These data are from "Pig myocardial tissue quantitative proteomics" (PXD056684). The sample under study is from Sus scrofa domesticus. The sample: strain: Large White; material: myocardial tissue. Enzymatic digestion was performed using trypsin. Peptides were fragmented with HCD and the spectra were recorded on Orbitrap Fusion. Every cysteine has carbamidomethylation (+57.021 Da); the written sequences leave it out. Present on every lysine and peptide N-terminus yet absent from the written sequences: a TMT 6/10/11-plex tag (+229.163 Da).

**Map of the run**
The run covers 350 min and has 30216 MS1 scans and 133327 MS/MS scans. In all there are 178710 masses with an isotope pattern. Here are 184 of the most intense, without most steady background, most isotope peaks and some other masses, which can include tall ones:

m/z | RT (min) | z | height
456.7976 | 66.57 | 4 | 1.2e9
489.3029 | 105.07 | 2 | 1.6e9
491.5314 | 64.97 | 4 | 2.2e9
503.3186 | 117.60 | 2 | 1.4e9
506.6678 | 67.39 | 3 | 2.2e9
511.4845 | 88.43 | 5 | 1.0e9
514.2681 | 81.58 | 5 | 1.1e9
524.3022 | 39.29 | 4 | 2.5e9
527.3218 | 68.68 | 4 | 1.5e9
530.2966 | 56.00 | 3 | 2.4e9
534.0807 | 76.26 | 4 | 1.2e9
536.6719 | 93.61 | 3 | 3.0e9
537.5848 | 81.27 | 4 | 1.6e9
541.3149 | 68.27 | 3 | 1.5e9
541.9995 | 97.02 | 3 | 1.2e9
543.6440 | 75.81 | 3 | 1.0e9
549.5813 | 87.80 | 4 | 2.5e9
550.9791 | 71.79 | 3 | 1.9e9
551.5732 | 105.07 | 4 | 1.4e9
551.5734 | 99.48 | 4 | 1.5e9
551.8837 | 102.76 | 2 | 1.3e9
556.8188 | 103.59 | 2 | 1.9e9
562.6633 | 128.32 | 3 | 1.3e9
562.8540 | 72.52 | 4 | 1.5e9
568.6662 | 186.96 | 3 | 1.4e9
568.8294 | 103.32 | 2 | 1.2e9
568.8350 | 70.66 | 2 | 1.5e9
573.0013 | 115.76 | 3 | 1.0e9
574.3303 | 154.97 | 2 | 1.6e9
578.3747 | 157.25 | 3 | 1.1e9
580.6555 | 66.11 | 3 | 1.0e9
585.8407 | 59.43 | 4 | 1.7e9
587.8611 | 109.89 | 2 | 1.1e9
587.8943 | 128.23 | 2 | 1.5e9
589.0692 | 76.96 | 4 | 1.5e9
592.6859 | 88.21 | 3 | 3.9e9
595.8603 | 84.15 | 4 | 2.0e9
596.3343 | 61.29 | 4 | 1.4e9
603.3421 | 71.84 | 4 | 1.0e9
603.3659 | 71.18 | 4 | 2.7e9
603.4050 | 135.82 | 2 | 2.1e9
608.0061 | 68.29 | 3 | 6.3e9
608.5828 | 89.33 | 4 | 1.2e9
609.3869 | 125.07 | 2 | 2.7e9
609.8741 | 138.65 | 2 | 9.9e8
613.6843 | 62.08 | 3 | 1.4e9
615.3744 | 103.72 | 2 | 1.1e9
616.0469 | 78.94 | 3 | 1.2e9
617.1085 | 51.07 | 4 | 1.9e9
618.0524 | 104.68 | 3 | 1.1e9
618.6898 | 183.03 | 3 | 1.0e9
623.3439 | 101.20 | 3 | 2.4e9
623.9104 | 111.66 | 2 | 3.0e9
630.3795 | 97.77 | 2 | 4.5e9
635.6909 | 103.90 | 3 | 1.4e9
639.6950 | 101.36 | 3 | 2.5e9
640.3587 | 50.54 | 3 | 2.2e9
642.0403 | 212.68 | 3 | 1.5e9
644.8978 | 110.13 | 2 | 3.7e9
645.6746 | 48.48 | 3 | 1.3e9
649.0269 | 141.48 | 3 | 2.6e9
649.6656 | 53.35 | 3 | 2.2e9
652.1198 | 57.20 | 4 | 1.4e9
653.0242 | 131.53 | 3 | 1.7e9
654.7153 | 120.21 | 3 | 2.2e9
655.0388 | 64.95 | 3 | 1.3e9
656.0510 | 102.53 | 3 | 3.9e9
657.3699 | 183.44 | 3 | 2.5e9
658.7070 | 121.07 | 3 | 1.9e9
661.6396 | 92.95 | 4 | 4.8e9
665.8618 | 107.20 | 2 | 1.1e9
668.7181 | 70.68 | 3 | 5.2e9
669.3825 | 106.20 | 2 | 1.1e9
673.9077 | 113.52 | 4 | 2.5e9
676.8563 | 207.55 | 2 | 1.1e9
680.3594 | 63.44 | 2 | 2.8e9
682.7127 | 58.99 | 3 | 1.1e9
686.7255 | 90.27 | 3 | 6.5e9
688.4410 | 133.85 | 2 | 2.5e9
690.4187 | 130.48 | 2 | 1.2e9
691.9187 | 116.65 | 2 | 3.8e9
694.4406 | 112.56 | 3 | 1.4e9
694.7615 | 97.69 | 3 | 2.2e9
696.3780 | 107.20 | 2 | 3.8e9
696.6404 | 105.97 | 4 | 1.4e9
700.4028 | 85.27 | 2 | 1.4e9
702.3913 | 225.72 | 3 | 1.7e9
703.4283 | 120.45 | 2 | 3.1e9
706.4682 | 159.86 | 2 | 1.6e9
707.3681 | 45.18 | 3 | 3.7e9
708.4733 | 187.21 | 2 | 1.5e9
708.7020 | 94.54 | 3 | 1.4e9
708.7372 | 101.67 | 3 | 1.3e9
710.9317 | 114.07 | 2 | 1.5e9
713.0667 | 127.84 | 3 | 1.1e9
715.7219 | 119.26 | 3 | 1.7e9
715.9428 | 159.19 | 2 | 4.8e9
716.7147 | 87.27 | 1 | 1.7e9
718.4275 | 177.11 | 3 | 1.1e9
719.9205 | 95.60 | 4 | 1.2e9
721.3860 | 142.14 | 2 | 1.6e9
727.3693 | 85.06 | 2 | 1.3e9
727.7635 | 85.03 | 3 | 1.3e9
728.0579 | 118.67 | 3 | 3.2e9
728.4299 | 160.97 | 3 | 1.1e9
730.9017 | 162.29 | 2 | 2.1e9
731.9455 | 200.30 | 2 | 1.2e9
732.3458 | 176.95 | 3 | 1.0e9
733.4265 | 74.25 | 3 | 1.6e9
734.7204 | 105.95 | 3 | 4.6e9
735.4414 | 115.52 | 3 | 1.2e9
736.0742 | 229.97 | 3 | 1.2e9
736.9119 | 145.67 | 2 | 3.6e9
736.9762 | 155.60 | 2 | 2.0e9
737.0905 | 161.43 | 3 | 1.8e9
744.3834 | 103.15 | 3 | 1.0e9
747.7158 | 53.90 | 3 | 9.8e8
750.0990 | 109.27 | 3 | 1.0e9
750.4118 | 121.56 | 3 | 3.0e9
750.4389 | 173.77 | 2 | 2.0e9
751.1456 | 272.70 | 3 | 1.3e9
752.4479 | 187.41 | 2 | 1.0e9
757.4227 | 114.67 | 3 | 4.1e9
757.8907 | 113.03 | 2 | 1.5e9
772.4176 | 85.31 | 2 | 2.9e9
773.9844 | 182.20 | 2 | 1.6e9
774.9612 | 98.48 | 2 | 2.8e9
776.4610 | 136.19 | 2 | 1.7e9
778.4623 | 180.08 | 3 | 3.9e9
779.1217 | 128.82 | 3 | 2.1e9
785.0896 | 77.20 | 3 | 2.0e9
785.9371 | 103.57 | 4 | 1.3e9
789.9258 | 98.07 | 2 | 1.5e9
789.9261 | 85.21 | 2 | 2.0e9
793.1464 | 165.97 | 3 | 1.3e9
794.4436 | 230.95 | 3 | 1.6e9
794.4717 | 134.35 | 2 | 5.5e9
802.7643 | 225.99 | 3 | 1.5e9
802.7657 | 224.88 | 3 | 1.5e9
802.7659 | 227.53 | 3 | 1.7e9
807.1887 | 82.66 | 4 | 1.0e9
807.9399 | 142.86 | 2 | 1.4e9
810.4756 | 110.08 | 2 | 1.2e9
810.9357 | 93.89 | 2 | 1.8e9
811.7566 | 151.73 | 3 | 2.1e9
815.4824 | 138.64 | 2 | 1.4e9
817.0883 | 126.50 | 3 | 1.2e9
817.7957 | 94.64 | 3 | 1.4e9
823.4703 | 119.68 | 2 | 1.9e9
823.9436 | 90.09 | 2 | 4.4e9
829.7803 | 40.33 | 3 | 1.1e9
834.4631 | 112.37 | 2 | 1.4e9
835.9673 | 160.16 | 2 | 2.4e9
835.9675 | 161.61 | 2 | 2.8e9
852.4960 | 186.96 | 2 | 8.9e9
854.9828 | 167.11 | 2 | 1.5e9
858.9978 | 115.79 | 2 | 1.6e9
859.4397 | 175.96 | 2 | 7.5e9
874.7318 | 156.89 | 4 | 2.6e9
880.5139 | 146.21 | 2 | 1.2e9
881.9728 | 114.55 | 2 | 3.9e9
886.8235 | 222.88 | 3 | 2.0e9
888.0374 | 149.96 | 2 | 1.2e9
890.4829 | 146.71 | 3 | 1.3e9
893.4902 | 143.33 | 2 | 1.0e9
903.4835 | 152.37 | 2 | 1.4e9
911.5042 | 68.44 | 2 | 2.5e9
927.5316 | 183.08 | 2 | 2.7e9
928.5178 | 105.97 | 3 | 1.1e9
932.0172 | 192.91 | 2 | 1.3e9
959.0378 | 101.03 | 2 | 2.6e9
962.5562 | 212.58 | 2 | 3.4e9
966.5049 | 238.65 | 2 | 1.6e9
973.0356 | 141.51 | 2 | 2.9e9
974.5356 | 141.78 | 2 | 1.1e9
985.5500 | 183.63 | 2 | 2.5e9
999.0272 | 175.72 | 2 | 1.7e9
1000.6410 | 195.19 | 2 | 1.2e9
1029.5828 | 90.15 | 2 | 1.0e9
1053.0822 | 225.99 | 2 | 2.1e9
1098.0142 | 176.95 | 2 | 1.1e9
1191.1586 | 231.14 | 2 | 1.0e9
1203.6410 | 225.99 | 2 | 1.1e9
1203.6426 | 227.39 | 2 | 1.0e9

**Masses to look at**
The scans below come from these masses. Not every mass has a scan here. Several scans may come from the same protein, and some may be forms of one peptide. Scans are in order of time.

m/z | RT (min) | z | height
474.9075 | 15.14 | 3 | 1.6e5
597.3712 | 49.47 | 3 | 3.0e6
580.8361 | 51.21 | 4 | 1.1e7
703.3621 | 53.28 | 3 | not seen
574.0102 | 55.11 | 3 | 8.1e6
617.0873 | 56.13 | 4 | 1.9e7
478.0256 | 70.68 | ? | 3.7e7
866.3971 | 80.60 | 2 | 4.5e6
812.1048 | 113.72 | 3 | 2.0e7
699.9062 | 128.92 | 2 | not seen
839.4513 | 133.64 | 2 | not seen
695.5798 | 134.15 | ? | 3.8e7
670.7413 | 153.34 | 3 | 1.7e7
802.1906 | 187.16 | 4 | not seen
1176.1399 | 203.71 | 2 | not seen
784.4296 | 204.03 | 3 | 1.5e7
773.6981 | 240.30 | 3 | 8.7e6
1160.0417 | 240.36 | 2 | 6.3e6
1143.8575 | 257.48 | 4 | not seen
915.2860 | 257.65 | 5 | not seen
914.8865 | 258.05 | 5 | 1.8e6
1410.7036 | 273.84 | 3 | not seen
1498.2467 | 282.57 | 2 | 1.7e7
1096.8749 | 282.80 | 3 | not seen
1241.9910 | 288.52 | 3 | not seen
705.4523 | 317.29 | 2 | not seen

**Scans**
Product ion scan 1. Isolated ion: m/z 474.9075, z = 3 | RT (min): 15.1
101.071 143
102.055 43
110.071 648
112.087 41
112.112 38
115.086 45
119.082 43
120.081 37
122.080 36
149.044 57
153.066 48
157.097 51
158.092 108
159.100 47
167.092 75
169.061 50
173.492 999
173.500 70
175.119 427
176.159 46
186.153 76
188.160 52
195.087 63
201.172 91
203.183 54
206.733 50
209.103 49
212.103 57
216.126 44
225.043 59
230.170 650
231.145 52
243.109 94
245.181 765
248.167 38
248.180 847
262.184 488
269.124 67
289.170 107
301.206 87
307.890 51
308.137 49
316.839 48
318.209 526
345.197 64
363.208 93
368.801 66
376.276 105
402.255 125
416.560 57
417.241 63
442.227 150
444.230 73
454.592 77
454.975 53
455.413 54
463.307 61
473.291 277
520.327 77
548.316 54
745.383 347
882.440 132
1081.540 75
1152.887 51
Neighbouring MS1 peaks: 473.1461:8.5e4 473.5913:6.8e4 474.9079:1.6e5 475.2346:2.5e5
First choice: no peptide assigned

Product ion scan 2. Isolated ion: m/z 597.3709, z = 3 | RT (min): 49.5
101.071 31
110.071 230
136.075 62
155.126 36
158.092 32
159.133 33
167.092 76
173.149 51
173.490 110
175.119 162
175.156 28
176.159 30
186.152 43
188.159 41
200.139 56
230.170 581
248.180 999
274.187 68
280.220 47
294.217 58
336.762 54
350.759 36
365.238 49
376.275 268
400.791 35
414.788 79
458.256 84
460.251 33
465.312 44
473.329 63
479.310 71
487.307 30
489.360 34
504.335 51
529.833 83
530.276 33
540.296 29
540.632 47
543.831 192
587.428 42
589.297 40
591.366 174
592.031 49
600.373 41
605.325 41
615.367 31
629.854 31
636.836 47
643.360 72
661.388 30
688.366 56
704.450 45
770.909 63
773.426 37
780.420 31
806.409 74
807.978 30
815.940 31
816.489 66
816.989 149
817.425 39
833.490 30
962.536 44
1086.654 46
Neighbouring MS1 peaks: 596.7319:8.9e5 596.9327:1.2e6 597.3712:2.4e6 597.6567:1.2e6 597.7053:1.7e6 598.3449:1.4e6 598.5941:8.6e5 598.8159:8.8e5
First choice: KIQEEISQK - very high, 99%
Protein: Palmdelphin (PALMD, Q2MJV9)
Assignments:
101.071 31 Q immonium
110.071 230 none
136.075 62 none
155.126 36 none
158.092 32 none
159.133 33 none
167.092 76 none
173.149 51 none
173.490 110 none
175.119 162 none
175.156 28 none
176.159 30 none
186.152 43 none
188.159 41 none
200.139 56 none
230.170 581 intact tag
248.180 999 none
274.187 68 none
280.220 47 none
294.217 58 b1^2
336.762 54 none
350.759 36 b2^2
365.238 49 none
376.275 268 y1
400.791 35 none
414.788 79 b3^2
458.256 84 none
460.251 33 none
465.312 44 none
473.329 63 none
479.310 71 b4^2
487.307 30 y2-NH3
489.360 34 none
504.335 51 y2
529.833 83 none
530.276 33 none
540.296 29 none
540.632 47 none
543.831 192 b5^2
587.428 42 b1
589.297 40 none
591.366 174 y3
592.031 49 none
600.373 41 b6^2
605.325 41 none
615.367 31 none
629.854 31 none
636.836 47 none
643.360 72 none
661.388 30 none
688.366 56 none
704.450 45 y4
770.909 63 none
773.426 37 none
780.420 31 none
806.409 74 none
807.978 30 none
815.940 31 none
816.489 66 none
816.989 149 none
817.425 39 none
833.490 30 y5
962.536 44 y6
1086.654 46 b5

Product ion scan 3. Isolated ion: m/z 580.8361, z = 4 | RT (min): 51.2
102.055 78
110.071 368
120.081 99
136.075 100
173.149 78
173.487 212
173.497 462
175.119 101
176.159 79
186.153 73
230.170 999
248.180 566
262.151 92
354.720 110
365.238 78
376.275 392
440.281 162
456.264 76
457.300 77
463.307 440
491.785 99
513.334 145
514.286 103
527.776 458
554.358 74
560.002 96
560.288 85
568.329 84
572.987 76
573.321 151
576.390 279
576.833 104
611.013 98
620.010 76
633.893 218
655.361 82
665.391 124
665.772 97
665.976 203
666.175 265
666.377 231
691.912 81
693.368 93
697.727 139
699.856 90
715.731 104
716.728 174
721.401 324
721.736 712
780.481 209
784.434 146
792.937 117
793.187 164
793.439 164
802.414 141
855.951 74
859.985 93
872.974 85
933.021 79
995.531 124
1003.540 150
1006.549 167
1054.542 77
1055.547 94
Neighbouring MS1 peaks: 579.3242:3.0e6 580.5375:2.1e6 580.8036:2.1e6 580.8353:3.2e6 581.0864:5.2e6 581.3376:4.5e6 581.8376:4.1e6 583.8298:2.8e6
First choice: ARPQAGEDKEGFLSK - very high, 99%
Protein: DnaJ heat shock protein family (Hsp40) member A3 (DNAJA3, A0A8D0VLW7)
Assignments:
102.055 78 E immonium
110.071 368 none
120.081 99 F immonium
136.075 100 none
173.149 78 none
173.487 212 none
173.497 462 none
175.119 101 none
176.159 79 none
186.153 73 none
230.170 999 intact tag
248.180 566 none
262.151 92 none
354.720 110 none
365.238 78 none
376.275 392 y1
440.281 162 b2-NH3
456.264 76 none
457.300 77 none
463.307 440 y2
491.785 99 none
513.334 145 none
514.286 103 b10^3
527.776 458 b8^2
554.358 74 b3
560.002 96 none
560.288 85 none
568.329 84 none
572.987 76 none
573.321 151 none
576.390 279 y3
576.833 104 none
611.013 98 none
620.010 76 b13^3
633.893 218 y7^2
655.361 82 none
665.391 124 b4-NH3
665.772 97 none
665.976 203 none
666.175 265 none
666.377 231 none
691.912 81 none
693.368 93 none
697.727 139 none
699.856 90 none
715.731 104 none
716.728 174 none
721.401 324 none
721.736 712 none
780.481 209 y5
784.434 146 y10^2
792.937 117 none
793.187 164 none
793.439 164 none
802.414 141 none
855.951 74 none
859.985 93 none
872.974 85 b12^2
933.021 79 none
995.531 124 none
1003.540 150 none
1006.549 167 none
1054.542 77 b8
1055.547 94 b8+i

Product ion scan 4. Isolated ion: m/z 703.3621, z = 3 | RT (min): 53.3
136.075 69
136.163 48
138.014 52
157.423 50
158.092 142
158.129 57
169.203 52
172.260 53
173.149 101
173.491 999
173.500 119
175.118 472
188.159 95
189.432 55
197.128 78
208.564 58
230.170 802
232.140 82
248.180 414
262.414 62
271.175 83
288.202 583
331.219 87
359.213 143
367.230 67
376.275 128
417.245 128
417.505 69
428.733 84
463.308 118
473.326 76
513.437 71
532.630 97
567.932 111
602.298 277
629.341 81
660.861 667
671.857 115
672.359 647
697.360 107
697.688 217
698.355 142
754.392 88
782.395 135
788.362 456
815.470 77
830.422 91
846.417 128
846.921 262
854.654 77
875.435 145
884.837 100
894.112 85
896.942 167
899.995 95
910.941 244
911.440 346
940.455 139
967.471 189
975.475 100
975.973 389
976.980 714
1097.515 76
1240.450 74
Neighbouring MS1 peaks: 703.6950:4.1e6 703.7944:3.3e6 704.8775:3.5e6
First choice: ENEADCSGLKEELR - high, 90%
Protein: Glutathione S-transferase omega-1 (GSTO1, Q9N1F5)
Assignments:
136.075 69 none
136.163 48 none
138.014 52 none
157.423 50 none
158.092 142 y1-NH3
158.129 57 none
169.203 52 none
172.260 53 none
173.149 101 none
173.491 999 none
173.500 119 none
175.118 472 y1
188.159 95 none
189.432 55 none
197.128 78 none
208.564 58 none
230.170 802 intact tag
232.140 82 none
248.180 414 none
262.414 62 none
271.175 83 y2-NH3
288.202 583 y2
331.219 87 a1
359.213 143 b1
367.230 67 none
376.275 128 none
417.245 128 y3
417.505 69 none
428.733 84 none
463.308 118 none
473.326 76 none
513.437 71 none
532.630 97 none
567.932 111 none
602.298 277 b3
629.341 81 none
660.861 667 y9^2
671.857 115 none
672.359 647 none
697.360 107 precursor-H2O^3
697.688 217 precursor-NH3^3
698.355 142 none
754.392 88 none
782.395 135 none
788.362 456 b5
815.470 77 none
830.422 91 none
846.417 128 b11^2
846.921 262 none
854.654 77 none
875.435 145 y13^2
884.837 100 none
894.112 85 none
896.942 167 none
899.995 95 none
910.941 244 b12^2
911.440 346 b12^2+i
940.455 139 none
967.471 189 none
975.475 100 none
975.973 389 none
976.980 714 none
1097.515 76 none
1240.450 74 none

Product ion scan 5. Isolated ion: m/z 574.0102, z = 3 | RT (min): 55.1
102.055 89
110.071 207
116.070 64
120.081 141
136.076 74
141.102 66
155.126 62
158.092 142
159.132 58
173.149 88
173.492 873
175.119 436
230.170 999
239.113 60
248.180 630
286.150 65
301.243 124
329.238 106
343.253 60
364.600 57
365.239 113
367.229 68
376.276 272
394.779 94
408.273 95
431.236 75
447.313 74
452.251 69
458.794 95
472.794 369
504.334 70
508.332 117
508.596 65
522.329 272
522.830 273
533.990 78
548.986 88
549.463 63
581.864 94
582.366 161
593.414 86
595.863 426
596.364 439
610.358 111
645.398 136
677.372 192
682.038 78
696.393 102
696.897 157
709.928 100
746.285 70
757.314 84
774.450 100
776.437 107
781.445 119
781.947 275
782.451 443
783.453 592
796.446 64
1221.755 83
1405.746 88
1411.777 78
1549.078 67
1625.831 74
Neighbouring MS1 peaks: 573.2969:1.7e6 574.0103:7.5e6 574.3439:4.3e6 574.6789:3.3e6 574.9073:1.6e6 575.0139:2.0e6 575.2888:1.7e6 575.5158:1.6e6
First choice: VKEEVFVQQR - very high, 99%
Protein: von Willebrand factor (VWF, Q28833)
Assignments:
102.055 89 E immonium
110.071 207 none
116.070 64 none
120.081 141 F immonium
136.076 74 none
141.102 66 none
155.126 62 none
158.092 142 y1-NH3
159.132 58 none
173.149 88 none
173.492 873 none
175.119 436 y1
230.170 999 intact tag
239.113 60 none
248.180 630 none
286.150 65 y2-NH3
301.243 124 a1
329.238 106 b1
343.253 60 none
364.600 57 none
365.239 113 none
367.229 68 none
376.276 272 none
394.779 94 none
408.273 95 b3^2
431.236 75 y3
447.313 74 none
452.251 69 none
458.794 95 none
472.794 369 b4^2
504.334 70 none
508.332 117 none
508.596 65 none
522.329 272 b5^2
522.830 273 b5^2+i
533.990 78 none
548.986 88 none
549.463 63 none
581.864 94 none
582.366 161 none
593.414 86 none
595.863 426 b6^2
596.364 439 b6^2+i
610.358 111 none
645.398 136 b7^2
677.372 192 y5
682.038 78 none
696.393 102 y9^2
696.897 157 y9^2+i
709.928 100 none
746.285 70 none
757.314 84 none
774.450 100 none
776.437 107 y6
781.445 119 none
781.947 275 none
782.451 443 none
783.453 592 none
796.446 64 none
1221.755 83 none
1405.746 88 none
1411.777 78 none
1549.078 67 none
1625.831 74 none

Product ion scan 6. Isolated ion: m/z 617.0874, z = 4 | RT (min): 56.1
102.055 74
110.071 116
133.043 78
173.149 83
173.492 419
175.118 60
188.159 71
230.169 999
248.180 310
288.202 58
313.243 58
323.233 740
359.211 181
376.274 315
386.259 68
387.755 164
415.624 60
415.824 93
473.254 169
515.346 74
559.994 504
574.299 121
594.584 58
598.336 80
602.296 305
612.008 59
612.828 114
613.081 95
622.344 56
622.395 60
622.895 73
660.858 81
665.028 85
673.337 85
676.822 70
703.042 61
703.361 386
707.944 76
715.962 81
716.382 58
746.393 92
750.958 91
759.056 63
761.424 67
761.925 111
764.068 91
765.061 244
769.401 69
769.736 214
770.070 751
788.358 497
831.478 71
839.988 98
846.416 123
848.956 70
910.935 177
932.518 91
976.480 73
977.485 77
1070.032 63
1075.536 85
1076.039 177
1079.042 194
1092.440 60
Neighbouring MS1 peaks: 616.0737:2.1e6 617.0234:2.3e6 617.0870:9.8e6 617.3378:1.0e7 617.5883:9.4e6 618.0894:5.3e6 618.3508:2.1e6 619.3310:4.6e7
Against scan 4, this peptide measures about 357.26 Da heavier. Recurring here: that scan's b1, b3, b5, b11^2 and b12^2.
First choice: ENEADCSGLKEELRK - very high, 99%
Protein: Glutathione S-transferase omega-1 (GSTO1, Q9N1F5)
Assignments:
102.055 74 E immonium
110.071 116 none
133.043 78 C(cam) immonium
173.149 83 none
173.492 419 none
175.118 60 none
188.159 71 none
230.169 999 intact tag
248.180 310 none
288.202 58 none
313.243 58 none
323.233 740 y3^2
359.211 181 b1
376.274 315 y1
386.259 68 none
387.755 164 y4^2
415.624 60 none
415.824 93 none
473.254 169 b2
515.346 74 y2-NH3
559.994 504 y10^3
574.299 121 a3
594.584 58 none
598.336 80 y11^3
602.296 305 b3
612.008 59 none
612.828 114 precursor-NH3^4
613.081 95 precursor-NH3^4+i
622.344 56 none
622.395 60 y6-NH3^2
622.895 73 y6-NH3^2+i
660.858 81 none
665.028 85 y13^3
673.337 85 b4
676.822 70 none
703.042 61 y14^3
703.361 386 none
707.944 76 none
715.962 81 y8^2
716.382 58 none
746.393 92 none
750.958 91 y9-NH3^2
759.056 63 none
761.424 67 none
761.925 111 none
764.068 91 none
765.061 244 none
769.401 69 none
769.736 214 none
770.070 751 none
788.358 497 b5
831.478 71 none
839.988 98 none
846.416 123 b11^2
848.956 70 none
910.935 177 b12^2
932.518 91 y12^2
976.480 73 none
977.485 77 none
1070.032 63 none
1075.536 85 none
1076.039 177 none
1079.042 194 none
1092.440 60 b8

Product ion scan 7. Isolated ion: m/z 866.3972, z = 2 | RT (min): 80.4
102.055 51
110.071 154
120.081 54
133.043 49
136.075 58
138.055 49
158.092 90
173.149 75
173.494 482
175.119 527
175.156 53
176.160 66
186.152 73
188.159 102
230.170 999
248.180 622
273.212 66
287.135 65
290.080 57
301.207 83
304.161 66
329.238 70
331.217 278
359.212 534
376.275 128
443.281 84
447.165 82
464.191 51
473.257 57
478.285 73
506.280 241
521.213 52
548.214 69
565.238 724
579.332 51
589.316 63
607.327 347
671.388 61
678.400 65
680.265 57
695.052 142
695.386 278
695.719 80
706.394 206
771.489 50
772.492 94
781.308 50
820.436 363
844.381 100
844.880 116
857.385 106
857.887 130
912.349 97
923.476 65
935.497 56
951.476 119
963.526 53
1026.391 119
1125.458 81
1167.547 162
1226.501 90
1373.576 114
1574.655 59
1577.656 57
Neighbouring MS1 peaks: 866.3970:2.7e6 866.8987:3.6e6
First choice: EFTVNMTDTCER - very high, 99%
Protein: DnaJ heat shock protein family (Hsp40) member A3 (DNAJA3, A0A8D0VLW7)
Assignments:
102.055 51 E immonium
110.071 154 none
120.081 54 F immonium
133.043 49 C(cam) immonium
136.075 58 none
138.055 49 none
158.092 90 y1-NH3
173.149 75 none
173.494 482 none
175.119 527 y1
175.156 53 none
176.160 66 none
186.152 73 none
188.159 102 none
230.170 999 intact tag
248.180 622 none
273.212 66 none
287.135 65 y2-NH3
290.080 57 internal-CE
301.207 83 none
304.161 66 y2
329.238 70 none
331.217 278 a1
359.212 534 b1
376.275 128 none
443.281 84 none
447.165 82 y3-NH3
464.191 51 y3
473.257 57 none
478.285 73 a2
506.280 241 b2
521.213 52 none
548.214 69 y4-NH3
565.238 724 y4
579.332 51 a3
589.316 63 b3-H2O
607.327 347 b3
671.388 61 none
678.400 65 a4
680.265 57 y5
695.052 142 none
695.386 278 none
695.719 80 none
706.394 206 b4
771.489 50 none
772.492 94 none
781.308 50 y6
820.436 363 b5
844.381 100 none
844.880 116 none
857.385 106 precursor-H2O^2
857.887 130 precursor-NH3^2
912.349 97 y7
923.476 65 a6
935.497 56 none
951.476 119 b6
963.526 53 none
1026.391 119 y8
1125.458 81 y9
1167.547 162 b8
1226.501 90 y10
1373.576 114 y11
1574.655 59 none
1577.656 57 none

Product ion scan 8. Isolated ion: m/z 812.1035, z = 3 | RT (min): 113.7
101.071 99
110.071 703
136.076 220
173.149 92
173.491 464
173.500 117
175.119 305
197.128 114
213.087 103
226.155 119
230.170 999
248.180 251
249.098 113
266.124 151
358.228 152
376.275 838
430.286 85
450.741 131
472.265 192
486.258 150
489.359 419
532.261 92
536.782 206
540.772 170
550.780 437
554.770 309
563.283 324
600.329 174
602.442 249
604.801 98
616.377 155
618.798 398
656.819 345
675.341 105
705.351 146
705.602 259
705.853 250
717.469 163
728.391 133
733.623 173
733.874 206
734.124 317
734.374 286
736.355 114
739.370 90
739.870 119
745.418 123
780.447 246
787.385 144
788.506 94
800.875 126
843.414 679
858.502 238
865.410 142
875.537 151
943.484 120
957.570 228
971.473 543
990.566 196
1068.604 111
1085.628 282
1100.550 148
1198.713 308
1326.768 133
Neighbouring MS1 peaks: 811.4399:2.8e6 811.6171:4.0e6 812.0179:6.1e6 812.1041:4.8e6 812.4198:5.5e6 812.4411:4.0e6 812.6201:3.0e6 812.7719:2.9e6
First choice: QNQQDQHQIQVLEQSILR - very high, 99%
Protein: Palmdelphin (PALMD, Q2MJV9)
Assignments:
101.071 99 Q immonium
110.071 703 H immonium
136.076 220 none
173.149 92 none
173.491 464 none
173.500 117 none
175.119 305 y1
197.128 114 none
213.087 103 none
226.155 119 none
230.170 999 intact tag
248.180 251 none
249.098 113 none
266.124 151 none
358.228 152 b1
376.275 838 none
430.286 85 none
450.741 131 none
472.265 192 none
486.258 150 none
489.359 419 none
532.261 92 none
536.782 206 none
540.772 170 none
550.780 437 none
554.770 309 b7^2
563.283 324 none
600.329 174 b3
602.442 249 none
604.801 98 none
616.377 155 y5
618.798 398 b8^2
656.819 345 none
675.341 105 b9^2
705.351 146 none
705.602 259 none
705.853 250 none
717.469 163 none
728.391 133 b4
733.623 173 none
733.874 206 none
734.124 317 none
734.374 286 none
736.355 114 none
739.370 90 b10^2
739.870 119 b10^2+i
745.418 123 y6
780.447 246 none
787.385 144 none
788.506 94 none
800.875 126 none
843.414 679 b5
858.502 238 y7
865.410 142 none
875.537 151 none
943.484 120 a6
957.570 228 y8
971.473 543 b6
990.566 196 none
1068.604 111 y9-NH3
1085.628 282 y9
1100.550 148 none
1198.713 308 y10
1326.768 133 y11

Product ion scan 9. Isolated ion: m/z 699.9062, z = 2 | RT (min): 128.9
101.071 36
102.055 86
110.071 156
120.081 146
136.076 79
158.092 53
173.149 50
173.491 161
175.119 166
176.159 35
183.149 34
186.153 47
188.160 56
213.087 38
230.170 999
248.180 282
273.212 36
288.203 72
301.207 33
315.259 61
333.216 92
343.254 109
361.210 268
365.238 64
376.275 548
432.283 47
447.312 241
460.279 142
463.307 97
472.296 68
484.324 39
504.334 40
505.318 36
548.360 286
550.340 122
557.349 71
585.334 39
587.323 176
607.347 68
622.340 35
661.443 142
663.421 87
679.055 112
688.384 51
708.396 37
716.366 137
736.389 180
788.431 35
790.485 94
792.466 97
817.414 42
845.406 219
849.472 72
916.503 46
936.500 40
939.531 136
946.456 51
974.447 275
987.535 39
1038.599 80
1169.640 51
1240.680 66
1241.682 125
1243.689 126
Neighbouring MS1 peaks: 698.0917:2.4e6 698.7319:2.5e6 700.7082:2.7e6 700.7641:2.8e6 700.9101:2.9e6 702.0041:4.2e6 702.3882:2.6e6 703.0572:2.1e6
First choice: MVFELSSK - very high, 99%
Protein: Glutathione S-transferase omega-1 (GSTO1, Q9N1F5)
Assignments:
101.071 36 none
102.055 86 E immonium
110.071 156 none
120.081 146 F immonium
136.076 79 none
158.092 53 none
173.149 50 none
173.491 161 none
175.119 166 none
176.159 35 none
183.149 34 none
186.153 47 none
188.160 56 none
213.087 38 none
230.170 999 intact tag
248.180 282 none
273.212 36 none
288.203 72 none
301.207 33 none
315.259 61 none
333.216 92 a1
343.254 109 none
361.210 268 b1
365.238 64 none
376.275 548 y1
432.283 47 a2
447.312 241 none
460.279 142 b2
463.307 97 y2
472.296 68 none
484.324 39 none
504.334 40 none
505.318 36 none
548.360 286 none
550.340 122 y3
557.349 71 none
585.334 39 none
587.323 176 none
607.347 68 b3
622.340 35 none
661.443 142 none
663.421 87 y4
679.055 112 none
688.384 51 none
708.396 37 a4
716.366 137 none
736.389 180 b4
788.431 35 none
790.485 94 none
792.466 97 y5
817.414 42 none
845.406 219 none
849.472 72 b5
916.503 46 none
936.500 40 b6
939.531 136 y6
946.456 51 none
974.447 275 none
987.535 39 none
1038.599 80 y7
1169.640 51 none
1240.680 66 none
1241.682 125 none
1243.689 126 none

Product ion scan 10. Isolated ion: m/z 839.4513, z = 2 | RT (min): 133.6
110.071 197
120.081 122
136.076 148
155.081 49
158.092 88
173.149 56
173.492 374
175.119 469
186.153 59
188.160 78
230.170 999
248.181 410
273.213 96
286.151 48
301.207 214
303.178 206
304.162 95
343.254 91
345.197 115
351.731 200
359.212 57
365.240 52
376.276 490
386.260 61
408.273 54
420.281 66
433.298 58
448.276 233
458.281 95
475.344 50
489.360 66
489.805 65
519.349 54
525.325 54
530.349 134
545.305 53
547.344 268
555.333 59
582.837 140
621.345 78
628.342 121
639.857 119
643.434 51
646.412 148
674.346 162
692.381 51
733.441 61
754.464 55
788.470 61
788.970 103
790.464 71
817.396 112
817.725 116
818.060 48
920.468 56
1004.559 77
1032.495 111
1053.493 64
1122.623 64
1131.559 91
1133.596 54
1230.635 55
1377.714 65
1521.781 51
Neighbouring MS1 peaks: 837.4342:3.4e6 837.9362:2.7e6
First choice: AFVVSGVDELEQR - very high, 99%
Protein: von Willebrand factor (VWF, Q28833)
Assignments:
110.071 197 none
120.081 122 F immonium
136.076 148 none
155.081 49 none
158.092 88 y1-NH3
173.149 56 none
173.492 374 none
175.119 469 y1
186.153 59 none
188.160 78 none
230.170 999 intact tag
248.181 410 none
273.213 96 a1
286.151 48 y2-NH3
301.207 214 b1
303.178 206 y2
304.162 95 none
343.254 91 none
345.197 115 none
351.731 200 none
359.212 57 none
365.240 52 none
376.276 490 none
386.260 61 none
408.273 54 none
420.281 66 a2
433.298 58 none
448.276 233 b2
458.281 95 none
475.344 50 none
489.360 66 none
489.805 65 none
519.349 54 a3
525.325 54 none
530.349 134 none
545.305 53 y4
547.344 268 b3
555.333 59 none
582.837 140 none
621.345 78 none
628.342 121 none
639.857 119 none
643.434 51 none
646.412 148 b4
674.346 162 y5
692.381 51 none
733.441 61 b5
754.464 55 none
788.470 61 none
788.970 103 none
790.464 71 b6
817.396 112 none
817.725 116 none
818.060 48 none
920.468 56 none
1004.559 77 b8
1032.495 111 y9
1053.493 64 none
1122.623 64 none
1131.559 91 y10
1133.596 54 b9
1230.635 55 y11
1377.714 65 none
1521.781 51 none

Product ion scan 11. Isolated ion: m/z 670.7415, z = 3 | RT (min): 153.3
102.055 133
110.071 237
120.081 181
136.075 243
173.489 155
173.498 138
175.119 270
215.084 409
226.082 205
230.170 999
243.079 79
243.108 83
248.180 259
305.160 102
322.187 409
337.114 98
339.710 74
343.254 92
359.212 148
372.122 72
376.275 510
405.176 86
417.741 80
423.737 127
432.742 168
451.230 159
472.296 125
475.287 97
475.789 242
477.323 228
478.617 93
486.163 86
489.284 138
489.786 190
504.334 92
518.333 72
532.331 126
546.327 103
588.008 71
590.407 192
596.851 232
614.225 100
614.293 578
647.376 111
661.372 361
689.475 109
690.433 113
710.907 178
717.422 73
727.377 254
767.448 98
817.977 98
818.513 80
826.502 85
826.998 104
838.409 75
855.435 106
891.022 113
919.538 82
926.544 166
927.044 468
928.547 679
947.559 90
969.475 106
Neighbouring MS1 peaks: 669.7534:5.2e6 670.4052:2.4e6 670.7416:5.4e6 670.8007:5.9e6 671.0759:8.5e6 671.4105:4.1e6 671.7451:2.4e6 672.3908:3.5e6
First choice: EFSKLEEVLTK - very high, 99%
Protein: Glutathione S-transferase omega-1 (GSTO1, Q9N1F5)
Assignments:
102.055 133 E immonium
110.071 237 none
120.081 181 F immonium
136.075 243 none
173.489 155 none
173.498 138 none
175.119 270 none
215.084 409 none
226.082 205 none
230.170 999 intact tag
243.079 79 none
243.108 83 none
248.180 259 none
305.160 102 none
322.187 409 none
337.114 98 none
339.710 74 none
343.254 92 none
359.212 148 b1
372.122 72 none
376.275 510 y1
405.176 86 none
417.741 80 none
423.737 127 none
432.742 168 none
451.230 159 none
472.296 125 none
475.287 97 none
475.789 242 b4^2
477.323 228 y2
478.617 93 none
486.163 86 none
489.284 138 none
489.786 190 none
504.334 92 none
518.333 72 none
532.331 126 b5^2
546.327 103 none
588.008 71 none
590.407 192 y3
596.851 232 b6^2
614.225 100 none
614.293 578 none
647.376 111 none
661.372 361 b7^2
689.475 109 y4
690.433 113 none
710.907 178 b8^2
717.422 73 none
727.377 254 none
767.448 98 b9^2
817.977 98 b10^2
818.513 80 y5
826.502 85 y10^2
826.998 104 y10^2+i
838.409 75 none
855.435 106 none
891.022 113 none
919.538 82 none
926.544 166 none
927.044 468 none
928.547 679 none
947.559 90 y6
969.475 106 none

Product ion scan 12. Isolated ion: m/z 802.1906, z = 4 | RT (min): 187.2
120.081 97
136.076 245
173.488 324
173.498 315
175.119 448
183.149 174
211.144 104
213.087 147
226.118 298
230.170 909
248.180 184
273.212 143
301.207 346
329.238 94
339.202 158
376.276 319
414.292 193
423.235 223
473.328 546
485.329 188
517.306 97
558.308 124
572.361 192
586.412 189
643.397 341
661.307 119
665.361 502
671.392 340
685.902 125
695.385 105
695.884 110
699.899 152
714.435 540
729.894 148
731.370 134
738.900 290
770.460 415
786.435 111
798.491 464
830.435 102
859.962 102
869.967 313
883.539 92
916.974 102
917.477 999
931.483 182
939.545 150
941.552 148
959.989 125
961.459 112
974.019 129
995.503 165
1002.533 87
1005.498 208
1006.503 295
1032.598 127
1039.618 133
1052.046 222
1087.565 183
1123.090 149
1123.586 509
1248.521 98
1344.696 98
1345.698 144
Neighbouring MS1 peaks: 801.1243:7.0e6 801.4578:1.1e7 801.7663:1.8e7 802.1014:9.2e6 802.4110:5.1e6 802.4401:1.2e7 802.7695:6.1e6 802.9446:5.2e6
First choice: VEKEETSGASIEDIYANIPDLPK - high, 90%
Protein: Palmdelphin (PALMD, Q2MJV9)
Assignments:
120.081 97 none
136.076 245 Y immonium
173.488 324 none
173.498 315 none
175.119 448 none
183.149 174 none
211.144 104 none
213.087 147 none
226.118 298 none
230.170 909 intact tag
248.180 184 none
273.212 143 none
301.207 346 none
329.238 94 b1
339.202 158 none
376.276 319 y1
414.292 193 none
423.235 223 none
473.328 546 y2
485.329 188 none
517.306 97 none
558.308 124 none
572.361 192 none
586.412 189 y3
643.397 341 none
661.307 119 none
665.361 502 none
671.392 340 none
685.902 125 none
695.385 105 b9^2
695.884 110 b9^2+i
699.899 152 none
714.435 540 none
729.894 148 b10-H2O^2
731.370 134 none
738.900 290 b10^2
770.460 415 none
786.435 111 b11-H2O^2
798.491 464 y5
830.435 102 none
859.962 102 b12^2
869.967 313 none
883.539 92 none
916.974 102 none
917.477 999 b13^2
931.483 182 none
939.545 150 none
941.552 148 none
959.989 125 none
961.459 112 none
974.019 129 b14^2
995.503 165 none
1002.533 87 none
1005.498 208 none
1006.503 295 none
1032.598 127 none
1039.618 133 none
1052.046 222 none
1087.565 183 none
1123.090 149 none
1123.586 509 none
1248.521 98 none
1344.696 98 none
1345.698 144 none

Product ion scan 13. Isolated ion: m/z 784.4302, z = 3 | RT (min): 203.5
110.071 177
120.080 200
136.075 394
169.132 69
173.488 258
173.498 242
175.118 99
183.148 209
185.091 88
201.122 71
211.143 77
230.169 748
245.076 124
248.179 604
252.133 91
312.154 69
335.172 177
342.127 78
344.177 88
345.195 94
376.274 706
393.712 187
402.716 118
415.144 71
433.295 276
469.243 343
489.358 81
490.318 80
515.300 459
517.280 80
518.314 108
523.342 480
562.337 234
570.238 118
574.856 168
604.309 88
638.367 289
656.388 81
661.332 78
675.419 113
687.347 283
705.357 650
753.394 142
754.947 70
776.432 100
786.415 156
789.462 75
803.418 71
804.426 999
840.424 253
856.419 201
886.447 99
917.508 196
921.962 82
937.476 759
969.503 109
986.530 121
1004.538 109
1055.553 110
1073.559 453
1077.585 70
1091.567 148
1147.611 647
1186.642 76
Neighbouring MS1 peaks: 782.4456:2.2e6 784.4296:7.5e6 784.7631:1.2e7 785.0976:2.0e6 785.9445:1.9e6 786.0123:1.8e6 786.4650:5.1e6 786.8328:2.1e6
First choice: TGESTVLSSIPLPSDDFK - very high, 99%
Protein: Palmdelphin (PALMD, Q2MJV9)
Assignments:
110.071 177 none
120.080 200 F immonium
136.075 394 none
169.132 69 none
173.488 258 none
173.498 242 none
175.118 99 none
183.148 209 internal-IP-CO
185.091 88 internal-PS
201.122 71 internal-TV
211.143 77 internal-IP
230.169 748 intact tag
245.076 124 none
248.179 604 none
252.133 91 none
312.154 69 none
335.172 177 none
342.127 78 none
344.177 88 none
345.195 94 none
376.274 706 y1
393.712 187 none
402.716 118 none
415.144 71 internal-PSDD
433.295 276 none
469.243 343 y6^2
489.358 81 none
490.318 80 none
515.300 459 none
517.280 80 b3
518.314 108 none
523.342 480 y2
562.337 234 none
570.238 118 none
574.856 168 none
604.309 88 b4
638.367 289 y3
656.388 81 none
661.332 78 none
675.419 113 none
687.347 283 b5-H2O
705.357 650 b5
753.394 142 y4
754.947 70 none
776.432 100 a6
786.415 156 b6-H2O
789.462 75 none
803.418 71 none
804.426 999 b6
840.424 253 y5
856.419 201 none
886.447 99 none
917.508 196 b7
921.962 82 none
937.476 759 y6
969.503 109 none
986.530 121 b8-H2O
1004.538 109 b8
1055.553 110 none
1073.559 453 b9-H2O
1077.585 70 none
1091.567 148 b9
1147.611 647 y8
1186.642 76 b10-H2O

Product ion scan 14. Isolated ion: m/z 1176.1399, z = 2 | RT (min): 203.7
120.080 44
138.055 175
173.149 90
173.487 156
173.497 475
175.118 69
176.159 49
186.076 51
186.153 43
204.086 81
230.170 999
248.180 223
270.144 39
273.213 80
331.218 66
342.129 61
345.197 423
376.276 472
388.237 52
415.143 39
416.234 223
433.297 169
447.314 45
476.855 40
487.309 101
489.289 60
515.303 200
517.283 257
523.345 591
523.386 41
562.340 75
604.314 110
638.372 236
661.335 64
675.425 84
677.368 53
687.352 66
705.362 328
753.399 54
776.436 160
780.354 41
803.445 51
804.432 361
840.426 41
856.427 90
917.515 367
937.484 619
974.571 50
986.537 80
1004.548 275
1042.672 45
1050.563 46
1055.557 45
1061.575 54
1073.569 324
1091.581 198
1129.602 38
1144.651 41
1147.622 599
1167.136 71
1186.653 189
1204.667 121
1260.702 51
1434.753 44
Same neutral mass as scan 13, in a different charge state and at about the same time. The peaks in common include scan 13's b9, y1, y2, y3, y4, y5, y6 and y8.
First choice: TGESTVLSSIPLPSDDFK - very high, 99%
Protein: Palmdelphin (PALMD, Q2MJV9)
Assignments:
120.080 44 F immonium
138.055 175 none
173.149 90 none
173.487 156 none
173.497 475 none
175.118 69 none
176.159 49 none
186.076 51 none
186.153 43 none
204.086 81 none
230.170 999 intact tag
248.180 223 none
270.144 39 none
273.213 80 none
331.218 66 b1
342.129 61 none
345.197 423 none
376.276 472 y1
388.237 52 b2
415.143 39 internal-PSDD
416.234 223 none
433.297 169 none
447.314 45 none
476.855 40 none
487.309 101 none
489.289 60 a3
515.303 200 none
517.283 257 b3
523.345 591 y2
523.386 41 none
562.340 75 none
604.314 110 b4
638.372 236 y3
661.335 64 none
675.425 84 none
677.368 53 a5
687.352 66 b5-H2O
705.362 328 b5
753.399 54 y4
776.436 160 a6
780.354 41 none
803.445 51 none
804.432 361 b6
840.426 41 y5
856.427 90 none
917.515 367 b7
937.484 619 y6
974.571 50 none
986.537 80 b8-H2O
1004.548 275 b8
1042.672 45 none
1050.563 46 y7
1055.557 45 none
1061.575 54 none
1073.569 324 b9-H2O
1091.581 198 b9
1129.602 38 y8-H2O
1144.651 41 none
1147.622 599 y8
1167.136 71 precursor-H2O^2
1186.653 189 b10-H2O
1204.667 121 b10
1260.702 51 y9
1434.753 44 none

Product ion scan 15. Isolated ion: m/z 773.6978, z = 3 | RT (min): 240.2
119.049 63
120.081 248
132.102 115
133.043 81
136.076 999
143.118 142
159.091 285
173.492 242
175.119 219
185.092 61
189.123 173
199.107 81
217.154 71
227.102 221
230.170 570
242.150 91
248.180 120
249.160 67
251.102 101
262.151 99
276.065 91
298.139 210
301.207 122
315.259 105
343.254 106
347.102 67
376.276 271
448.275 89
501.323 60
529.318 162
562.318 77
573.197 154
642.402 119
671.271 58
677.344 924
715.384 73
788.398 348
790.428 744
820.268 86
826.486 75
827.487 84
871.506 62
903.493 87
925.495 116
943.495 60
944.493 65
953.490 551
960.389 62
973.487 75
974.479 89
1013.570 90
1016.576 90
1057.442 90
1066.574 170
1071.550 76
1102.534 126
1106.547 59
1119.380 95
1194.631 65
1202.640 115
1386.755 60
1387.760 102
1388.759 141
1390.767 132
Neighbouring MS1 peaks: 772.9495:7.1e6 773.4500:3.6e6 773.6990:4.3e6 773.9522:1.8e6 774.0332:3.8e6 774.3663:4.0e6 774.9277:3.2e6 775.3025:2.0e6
First choice: AFNDLYLQNSPEACDYGL - very high, 99%
Protein: Glutathione S-transferase omega-1 (GSTO1, Q9N1F5)
Assignments:
119.049 63 none
120.081 248 F immonium
132.102 115 y1
133.043 81 C(cam) immonium
136.076 999 Y immonium
143.118 142 none
159.091 285 none
173.492 242 none
175.119 219 none
185.092 61 internal-SP
189.123 173 y2
199.107 81 internal-PE-CO
217.154 71 none
227.102 221 internal-PE
230.170 570 intact tag
242.150 91 internal-LQ
248.180 120 none
249.160 67 none
251.102 101 none
262.151 99 none
276.065 91 internal-CD
298.139 210 internal-PEA
301.207 122 b1
315.259 105 none
343.254 106 none
347.102 67 internal-ACD
376.276 271 none
448.275 89 b2
501.323 60 none
529.318 162 none
562.318 77 b3
573.197 154 internal-PEACD
642.402 119 none
671.271 58 none
677.344 924 b4
715.384 73 none
788.398 348 none
790.428 744 b5
820.268 86 none
826.486 75 none
827.487 84 none
871.506 62 none
903.493 87 none
925.495 116 a6
943.495 60 none
944.493 65 none
953.490 551 b6
960.389 62 none
973.487 75 none
974.479 89 none
1013.570 90 none
1016.576 90 none
1057.442 90 none
1066.574 170 b7
1071.550 76 none
1102.534 126 none
1106.547 59 none
1119.380 95 none
1194.631 65 b8
1202.640 115 none
1386.755 60 none
1387.760 102 none
1388.759 141 none
1390.767 132 none

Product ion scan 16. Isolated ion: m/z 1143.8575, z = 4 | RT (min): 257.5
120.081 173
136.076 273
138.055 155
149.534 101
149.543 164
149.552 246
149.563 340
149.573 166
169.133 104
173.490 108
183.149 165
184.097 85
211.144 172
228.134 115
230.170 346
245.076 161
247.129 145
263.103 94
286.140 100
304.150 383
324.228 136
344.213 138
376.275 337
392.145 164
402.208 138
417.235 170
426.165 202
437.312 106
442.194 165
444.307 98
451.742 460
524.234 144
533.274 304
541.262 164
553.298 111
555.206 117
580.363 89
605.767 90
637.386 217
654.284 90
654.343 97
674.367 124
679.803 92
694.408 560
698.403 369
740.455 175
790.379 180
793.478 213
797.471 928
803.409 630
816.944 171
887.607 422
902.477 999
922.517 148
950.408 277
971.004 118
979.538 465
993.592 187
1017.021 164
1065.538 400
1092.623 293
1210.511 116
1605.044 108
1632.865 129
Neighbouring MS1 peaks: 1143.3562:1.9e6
First choice: NPSGLVPVLENSQGQLIYESAITCEYLDEAYPGKK isolated at M+2 - low, 55%
Protein: Glutathione S-transferase omega-1 (GSTO1, Q9N1F5), if the peptide is right
Assignments:
120.081 173 none
136.076 273 Y immonium
138.055 155 none
149.534 101 none
149.543 164 none
149.552 246 none
149.563 340 none
149.573 166 none
169.133 104 none
173.490 108 none
183.149 165 none
184.097 85 none
211.144 172 none
228.134 115 none
230.170 346 intact tag
245.076 161 none
247.129 145 none
263.103 94 none
286.140 100 none
304.150 383 none
324.228 136 none
344.213 138 b1
376.275 337 y1
392.145 164 none
402.208 138 none
417.235 170 none
426.165 202 none
437.312 106 none
442.194 165 none
444.307 98 y4^2
451.742 460 none
524.234 144 none
533.274 304 none
541.262 164 none
553.298 111 none
555.206 117 none
580.363 89 none
605.767 90 none
637.386 217 none
654.284 90 none
654.343 97 none
674.367 124 none
679.803 92 none
694.408 560 none
698.403 369 b5
740.455 175 none
790.379 180 none
793.478 213 none
797.471 928 b6
803.409 630 none
816.944 171 none
887.607 422 y4
902.477 999 none
922.517 148 none
950.408 277 none
971.004 118 none
979.538 465 none
993.592 187 b8
1017.021 164 none
1065.538 400 none
1092.623 293 none
1210.511 116 none
1605.044 108 none
1632.865 129 none

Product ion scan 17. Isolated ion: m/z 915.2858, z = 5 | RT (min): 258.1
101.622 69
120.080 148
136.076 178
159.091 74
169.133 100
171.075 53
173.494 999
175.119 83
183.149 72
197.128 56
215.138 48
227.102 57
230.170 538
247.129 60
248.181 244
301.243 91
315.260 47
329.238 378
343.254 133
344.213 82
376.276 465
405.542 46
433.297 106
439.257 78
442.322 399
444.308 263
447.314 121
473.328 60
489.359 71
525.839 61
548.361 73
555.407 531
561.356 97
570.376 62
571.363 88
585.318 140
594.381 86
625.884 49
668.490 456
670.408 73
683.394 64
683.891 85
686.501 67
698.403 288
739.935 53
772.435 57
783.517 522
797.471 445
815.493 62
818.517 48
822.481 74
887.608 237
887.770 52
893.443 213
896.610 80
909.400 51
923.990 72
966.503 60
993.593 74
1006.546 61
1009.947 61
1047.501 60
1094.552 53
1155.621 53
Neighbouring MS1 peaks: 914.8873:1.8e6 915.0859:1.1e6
First choice: NPSGLVPVLENSQGQLIYESAITCEYLDEAYPGKK isolated at M+2 - moderate, 80%; else NPSGLVPVLEN(+0.98)SQGQLIYESAITCEYLDEAYPGKK isolated at M+1 - very low, 5%
Protein: Glutathione S-transferase omega-1 (GSTO1, Q9N1F5)
Assignments (best match):
101.622 69 none
120.080 148 none
136.076 178 Y immonium
159.091 74 none
169.133 100 none
171.075 53 none
173.494 999 none
175.119 83 none
183.149 72 none
197.128 56 none
215.138 48 none
227.102 57 none
230.170 538 intact tag
247.129 60 none
248.181 244 none
301.243 91 none
315.260 47 none
329.238 378 none
343.254 133 none
344.213 82 b1
376.276 465 y1
405.542 46 none
433.297 106 none
439.257 78 internal-PVLE
442.322 399 none
444.308 263 y4^2
447.314 121 none
473.328 60 none
489.359 71 none
525.839 61 y5^2
548.361 73 none
555.407 531 none
561.356 97 y6^2
570.376 62 none
571.363 88 none
585.318 140 b4
594.381 86 none
625.884 49 y7^2
668.490 456 none
670.408 73 a5
683.394 64 y8^2
683.891 85 y8^2+i
686.501 67 none
698.403 288 b5
739.935 53 y9^2
772.435 57 none
783.517 522 none
797.471 445 b6
815.493 62 none
818.517 48 none
822.481 74 none
887.608 237 y4
887.770 52 none
893.443 213 none
896.610 80 none
909.400 51 none
923.990 72 none
966.503 60 none
993.593 74 b8
1006.546 61 none
1009.947 61 none
1047.501 60 none
1094.552 53 none
1155.621 53 none

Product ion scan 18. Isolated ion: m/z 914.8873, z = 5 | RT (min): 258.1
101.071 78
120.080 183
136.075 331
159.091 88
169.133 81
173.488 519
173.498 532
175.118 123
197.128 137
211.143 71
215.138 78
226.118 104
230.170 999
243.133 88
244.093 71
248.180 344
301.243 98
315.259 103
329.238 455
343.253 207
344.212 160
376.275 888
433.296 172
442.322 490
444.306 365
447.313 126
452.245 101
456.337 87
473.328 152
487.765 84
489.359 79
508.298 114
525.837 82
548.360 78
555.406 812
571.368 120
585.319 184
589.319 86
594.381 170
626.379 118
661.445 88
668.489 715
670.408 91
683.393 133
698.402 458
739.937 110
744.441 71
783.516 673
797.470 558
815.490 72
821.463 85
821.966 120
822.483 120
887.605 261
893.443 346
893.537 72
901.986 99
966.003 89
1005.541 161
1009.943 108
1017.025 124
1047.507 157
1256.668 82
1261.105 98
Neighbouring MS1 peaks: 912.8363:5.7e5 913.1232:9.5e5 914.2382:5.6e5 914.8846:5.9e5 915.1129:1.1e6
First choice: NPSGLVPVLENSQGQLIYESAITCEYLDEAYPGKK - high, 90%
Protein: Glutathione S-transferase omega-1 (GSTO1, Q9N1F5)
Assignments:
101.071 78 Q immonium
120.080 183 none
136.075 331 Y immonium
159.091 88 none
169.133 81 none
173.488 519 none
173.498 532 none
175.118 123 none
197.128 137 none
211.143 71 none
215.138 78 none
226.118 104 none
230.170 999 intact tag
243.133 88 none
244.093 71 none
248.180 344 none
301.243 98 none
315.259 103 none
329.238 455 none
343.253 207 none
344.212 160 b1
376.275 888 y1
433.296 172 none
442.322 490 none
444.306 365 y4^2
447.313 126 none
452.245 101 none
456.337 87 none
473.328 152 none
487.765 84 none
489.359 79 none
508.298 114 none
525.837 82 y5^2
548.360 78 none
555.406 812 none
571.368 120 none
585.319 184 b4
589.319 86 none
594.381 170 none
626.379 118 none
661.445 88 none
668.489 715 none
670.408 91 a5
683.393 133 y8^2
698.402 458 b5
739.937 110 y9^2
744.441 71 none
783.516 673 none
797.470 558 b6
815.490 72 none
821.463 85 y10^2
821.966 120 y10^2+i
822.483 120 none
887.605 261 y4
893.443 346 none
893.537 72 none
901.986 99 none
966.003 89 y12^2
1005.541 161 none
1009.943 108 none
1017.025 124 none
1047.507 157 none
1256.668 82 none
1261.105 98 none
Probable co-eluting peptide: LLDTAFDLDAFK, 2+, precursor 914.02. Ions: b2 456.34, b3 571.37, y3 594.38, b7 1005.54, y9 1256.67

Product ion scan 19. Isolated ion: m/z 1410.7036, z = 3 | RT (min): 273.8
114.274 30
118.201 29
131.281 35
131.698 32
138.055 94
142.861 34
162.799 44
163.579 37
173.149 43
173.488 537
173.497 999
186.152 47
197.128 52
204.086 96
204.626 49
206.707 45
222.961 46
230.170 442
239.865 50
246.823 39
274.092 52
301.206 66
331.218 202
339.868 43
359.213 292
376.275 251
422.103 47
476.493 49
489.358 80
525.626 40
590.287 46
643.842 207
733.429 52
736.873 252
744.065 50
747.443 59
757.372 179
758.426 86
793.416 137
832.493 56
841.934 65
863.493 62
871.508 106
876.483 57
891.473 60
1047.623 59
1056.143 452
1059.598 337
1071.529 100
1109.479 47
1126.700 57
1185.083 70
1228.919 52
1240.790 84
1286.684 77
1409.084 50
First choice: EPWDGKDGELPVEDDIDLSDVELDDLEKDEL - high, 90%
Protein: Protein disulfide-isomerase A6 (A0A8D0U8C8)
Assignments:
114.274 30 none
118.201 29 none
131.281 35 none
131.698 32 none
138.055 94 none
142.861 34 none
162.799 44 none
163.579 37 none
173.149 43 none
173.488 537 none
173.497 999 none
186.152 47 none
197.128 52 none
204.086 96 none
204.626 49 none
206.707 45 none
222.961 46 none
230.170 442 intact tag
239.865 50 none
246.823 39 none
274.092 52 none
301.206 66 none
331.218 202 a1
339.868 43 none
359.213 292 b1
376.275 251 none
422.103 47 none
476.493 49 none
489.358 80 none
525.626 40 none
590.287 46 none
643.842 207 b7^2
733.429 52 y4
736.873 252 b9^2
744.065 50 none
747.443 59 none
757.372 179 b4
758.426 86 none
793.416 137 b10^2
832.493 56 none
841.934 65 none
863.493 62 none
871.508 106 none
876.483 57 none
891.473 60 b12^2
1047.623 59 none
1056.143 452 none
1059.598 337 none
1071.529 100 none
1109.479 47 none
1126.700 57 none
1185.083 70 b17^2
1228.919 52 none
1240.790 84 none
1286.684 77 b7
1409.084 50 none

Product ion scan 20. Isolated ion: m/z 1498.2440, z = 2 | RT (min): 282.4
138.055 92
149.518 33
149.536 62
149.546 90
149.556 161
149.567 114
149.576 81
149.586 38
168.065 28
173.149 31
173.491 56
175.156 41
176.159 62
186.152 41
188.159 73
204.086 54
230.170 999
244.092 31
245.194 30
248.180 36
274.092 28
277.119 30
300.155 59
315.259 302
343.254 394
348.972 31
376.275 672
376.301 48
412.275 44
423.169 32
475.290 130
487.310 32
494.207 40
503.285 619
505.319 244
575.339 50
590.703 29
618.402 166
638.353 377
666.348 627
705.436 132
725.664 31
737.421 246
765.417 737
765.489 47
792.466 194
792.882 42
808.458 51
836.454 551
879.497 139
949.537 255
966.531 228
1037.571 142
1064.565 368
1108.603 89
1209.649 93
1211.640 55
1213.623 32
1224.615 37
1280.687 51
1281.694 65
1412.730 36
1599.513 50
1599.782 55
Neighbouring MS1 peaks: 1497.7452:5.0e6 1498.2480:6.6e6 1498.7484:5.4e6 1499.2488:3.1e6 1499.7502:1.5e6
First choice: no peptide assigned

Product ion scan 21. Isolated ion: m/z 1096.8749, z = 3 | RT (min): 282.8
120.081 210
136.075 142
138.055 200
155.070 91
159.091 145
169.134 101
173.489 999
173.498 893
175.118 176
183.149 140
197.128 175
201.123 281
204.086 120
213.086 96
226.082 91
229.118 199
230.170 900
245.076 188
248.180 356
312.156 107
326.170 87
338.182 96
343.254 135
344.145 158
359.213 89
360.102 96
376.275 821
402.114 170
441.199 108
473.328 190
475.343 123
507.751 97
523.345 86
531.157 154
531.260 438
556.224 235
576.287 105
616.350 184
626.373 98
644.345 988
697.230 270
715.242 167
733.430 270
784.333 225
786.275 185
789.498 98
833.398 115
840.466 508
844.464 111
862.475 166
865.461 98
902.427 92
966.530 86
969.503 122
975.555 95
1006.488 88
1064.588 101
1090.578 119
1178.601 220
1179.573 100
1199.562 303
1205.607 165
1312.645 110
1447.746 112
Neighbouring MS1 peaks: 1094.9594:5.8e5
First choice: DGELPVEDDIDLSDVELDDLEKDEL - very high, 98%
Protein: Protein disulfide-isomerase A6 (A0A8D0U8C8)
Assignments:
120.081 210 none
136.075 142 none
138.055 200 none
155.070 91 none
159.091 145 none
169.134 101 none
173.489 999 none
173.498 893 none
175.118 176 none
183.149 140 none
197.128 175 none
201.123 281 none
204.086 120 none
213.086 96 none
226.082 91 none
229.118 199 none
230.170 900 intact tag
245.076 188 none
248.180 356 none
312.156 107 none
326.170 87 internal-PVE
338.182 96 none
343.254 135 none
344.145 158 internal-VED
359.213 89 none
360.102 96 internal-EDD
376.275 821 none
402.114 170 none
441.199 108 internal-PVED
473.328 190 none
475.343 123 none
507.751 97 none
523.345 86 none
531.157 154 none
531.260 438 b3
556.224 235 internal-PVEDD
576.287 105 none
616.350 184 a4
626.373 98 none
644.345 988 b4
697.230 270 none
715.242 167 none
733.430 270 y4
784.333 225 none
786.275 185 none
789.498 98 none
833.398 115 none
840.466 508 b6
844.464 111 y5-H2O
862.475 166 y5
865.461 98 none
902.427 92 none
966.530 86 none
969.503 122 b7
975.555 95 y6
1006.488 88 none
1064.588 101 none
1090.578 119 y7
1178.601 220 none
1179.573 100 none
1199.562 303 b9
1205.607 165 y8
1312.645 110 b10
1447.746 112 y10

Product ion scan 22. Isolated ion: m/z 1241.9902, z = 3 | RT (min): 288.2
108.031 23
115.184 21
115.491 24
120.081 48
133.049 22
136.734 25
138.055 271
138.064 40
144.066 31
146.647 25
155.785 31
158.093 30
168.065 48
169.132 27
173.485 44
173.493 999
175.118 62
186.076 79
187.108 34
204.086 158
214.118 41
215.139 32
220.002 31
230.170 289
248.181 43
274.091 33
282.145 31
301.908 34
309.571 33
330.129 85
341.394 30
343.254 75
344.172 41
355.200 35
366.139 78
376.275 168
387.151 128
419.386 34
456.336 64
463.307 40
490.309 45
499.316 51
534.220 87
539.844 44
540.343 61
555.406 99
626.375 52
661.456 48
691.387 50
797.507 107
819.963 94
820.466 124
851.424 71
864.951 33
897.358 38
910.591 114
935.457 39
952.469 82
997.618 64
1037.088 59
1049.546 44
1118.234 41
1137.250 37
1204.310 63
First choice: unassigned

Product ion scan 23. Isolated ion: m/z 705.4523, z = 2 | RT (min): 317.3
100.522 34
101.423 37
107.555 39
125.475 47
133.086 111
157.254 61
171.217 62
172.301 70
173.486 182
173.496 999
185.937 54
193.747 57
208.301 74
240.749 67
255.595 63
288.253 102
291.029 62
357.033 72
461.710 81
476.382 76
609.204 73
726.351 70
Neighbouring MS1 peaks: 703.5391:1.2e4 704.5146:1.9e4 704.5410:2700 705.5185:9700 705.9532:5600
First choice: no peptide assigned

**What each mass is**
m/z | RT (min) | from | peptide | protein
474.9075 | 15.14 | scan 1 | not assigned | -
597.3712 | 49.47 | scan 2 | KIQEEISQK | PALMD
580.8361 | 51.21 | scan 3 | ARPQAGEDKEGFLSK | DNAJA3
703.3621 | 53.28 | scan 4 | ENEADCSGLKEELR | GSTO1
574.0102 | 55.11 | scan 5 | VKEEVFVQQR | VWF
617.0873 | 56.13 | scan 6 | ENEADCSGLKEELRK | GSTO1
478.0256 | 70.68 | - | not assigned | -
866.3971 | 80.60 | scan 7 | EFTVNMTDTCER | DNAJA3
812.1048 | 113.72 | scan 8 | QNQQDQHQIQVLEQSILR | PALMD
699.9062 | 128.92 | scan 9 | MVFELSSK | GSTO1
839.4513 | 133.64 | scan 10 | AFVVSGVDELEQR | VWF
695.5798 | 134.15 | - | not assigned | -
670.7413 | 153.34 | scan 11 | EFSKLEEVLTK | GSTO1
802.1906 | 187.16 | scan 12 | VEKEETSGASIEDIYANIPDLPK | PALMD
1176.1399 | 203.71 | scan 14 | TGESTVLSSIPLPSDDFK | PALMD
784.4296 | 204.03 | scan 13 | TGESTVLSSIPLPSDDFK | PALMD
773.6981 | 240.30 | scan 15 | AFNDLYLQNSPEACDYGL | GSTO1
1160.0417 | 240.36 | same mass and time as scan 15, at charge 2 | AFNDLYLQNSPEACDYGL | GSTO1
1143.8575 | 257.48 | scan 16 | NPSGLVPVLENSQGQLIYESAITCEYLDEAYPGKK isolated at M+2 (uncertain) | GSTO1, if the peptide is right
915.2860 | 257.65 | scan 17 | NPSGLVPVLENSQGQLIYESAITCEYLDEAYPGKK isolated at M+2 (uncertain) | GSTO1
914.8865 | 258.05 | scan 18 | NPSGLVPVLENSQGQLIYESAITCEYLDEAYPGKK | GSTO1
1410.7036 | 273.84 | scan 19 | EPWDGKDGELPVEDDIDLSDVELDDLEKDEL | Protein disulfide-isomerase A6 (A0A8D0U8C8)
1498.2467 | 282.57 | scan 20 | not assigned | -
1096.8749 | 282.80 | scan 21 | DGELPVEDDIDLSDVELDDLEKDEL | Protein disulfide-isomerase A6 (A0A8D0U8C8)
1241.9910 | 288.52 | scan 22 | not assigned | -
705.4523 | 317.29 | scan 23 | not assigned | -

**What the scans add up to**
- Scans 2, 8, 12, 13 and 14: 4 peptides of Palmdelphin (PALMD, Q2MJV9). These scans cover residues 19-27, 67-84, 126-148 and 186-203 of its 551 residues.
- Scans 3 and 7: 2 peptides of DnaJ heat shock protein family (Hsp40) member A3 (DNAJA3, A0A8D0VLW7). These scans cover residues 227-238 and 514-528 of its 535 residues.
- Scans 4, 6, 9, 11, 15, 17 and 18: 6 peptides of Glutathione S-transferase omega-1 (GSTO1, Q9N1F5). These scans cover residues 67-101, 115-122, 134-159 and 224-241 of its 241 residues. Scan 16 may belong here too.
- Scans 5 and 10: 2 peptides of von Willebrand factor (VWF, Q28833). These scans cover residues 1107-1119 and 2205-2214 of its 2482 residues.
- Scans 19 and 21: 2 peptides of Protein disulfide-isomerase A6 (A0A8D0U8C8). These scans cover residues 509-539 of its 539 residues.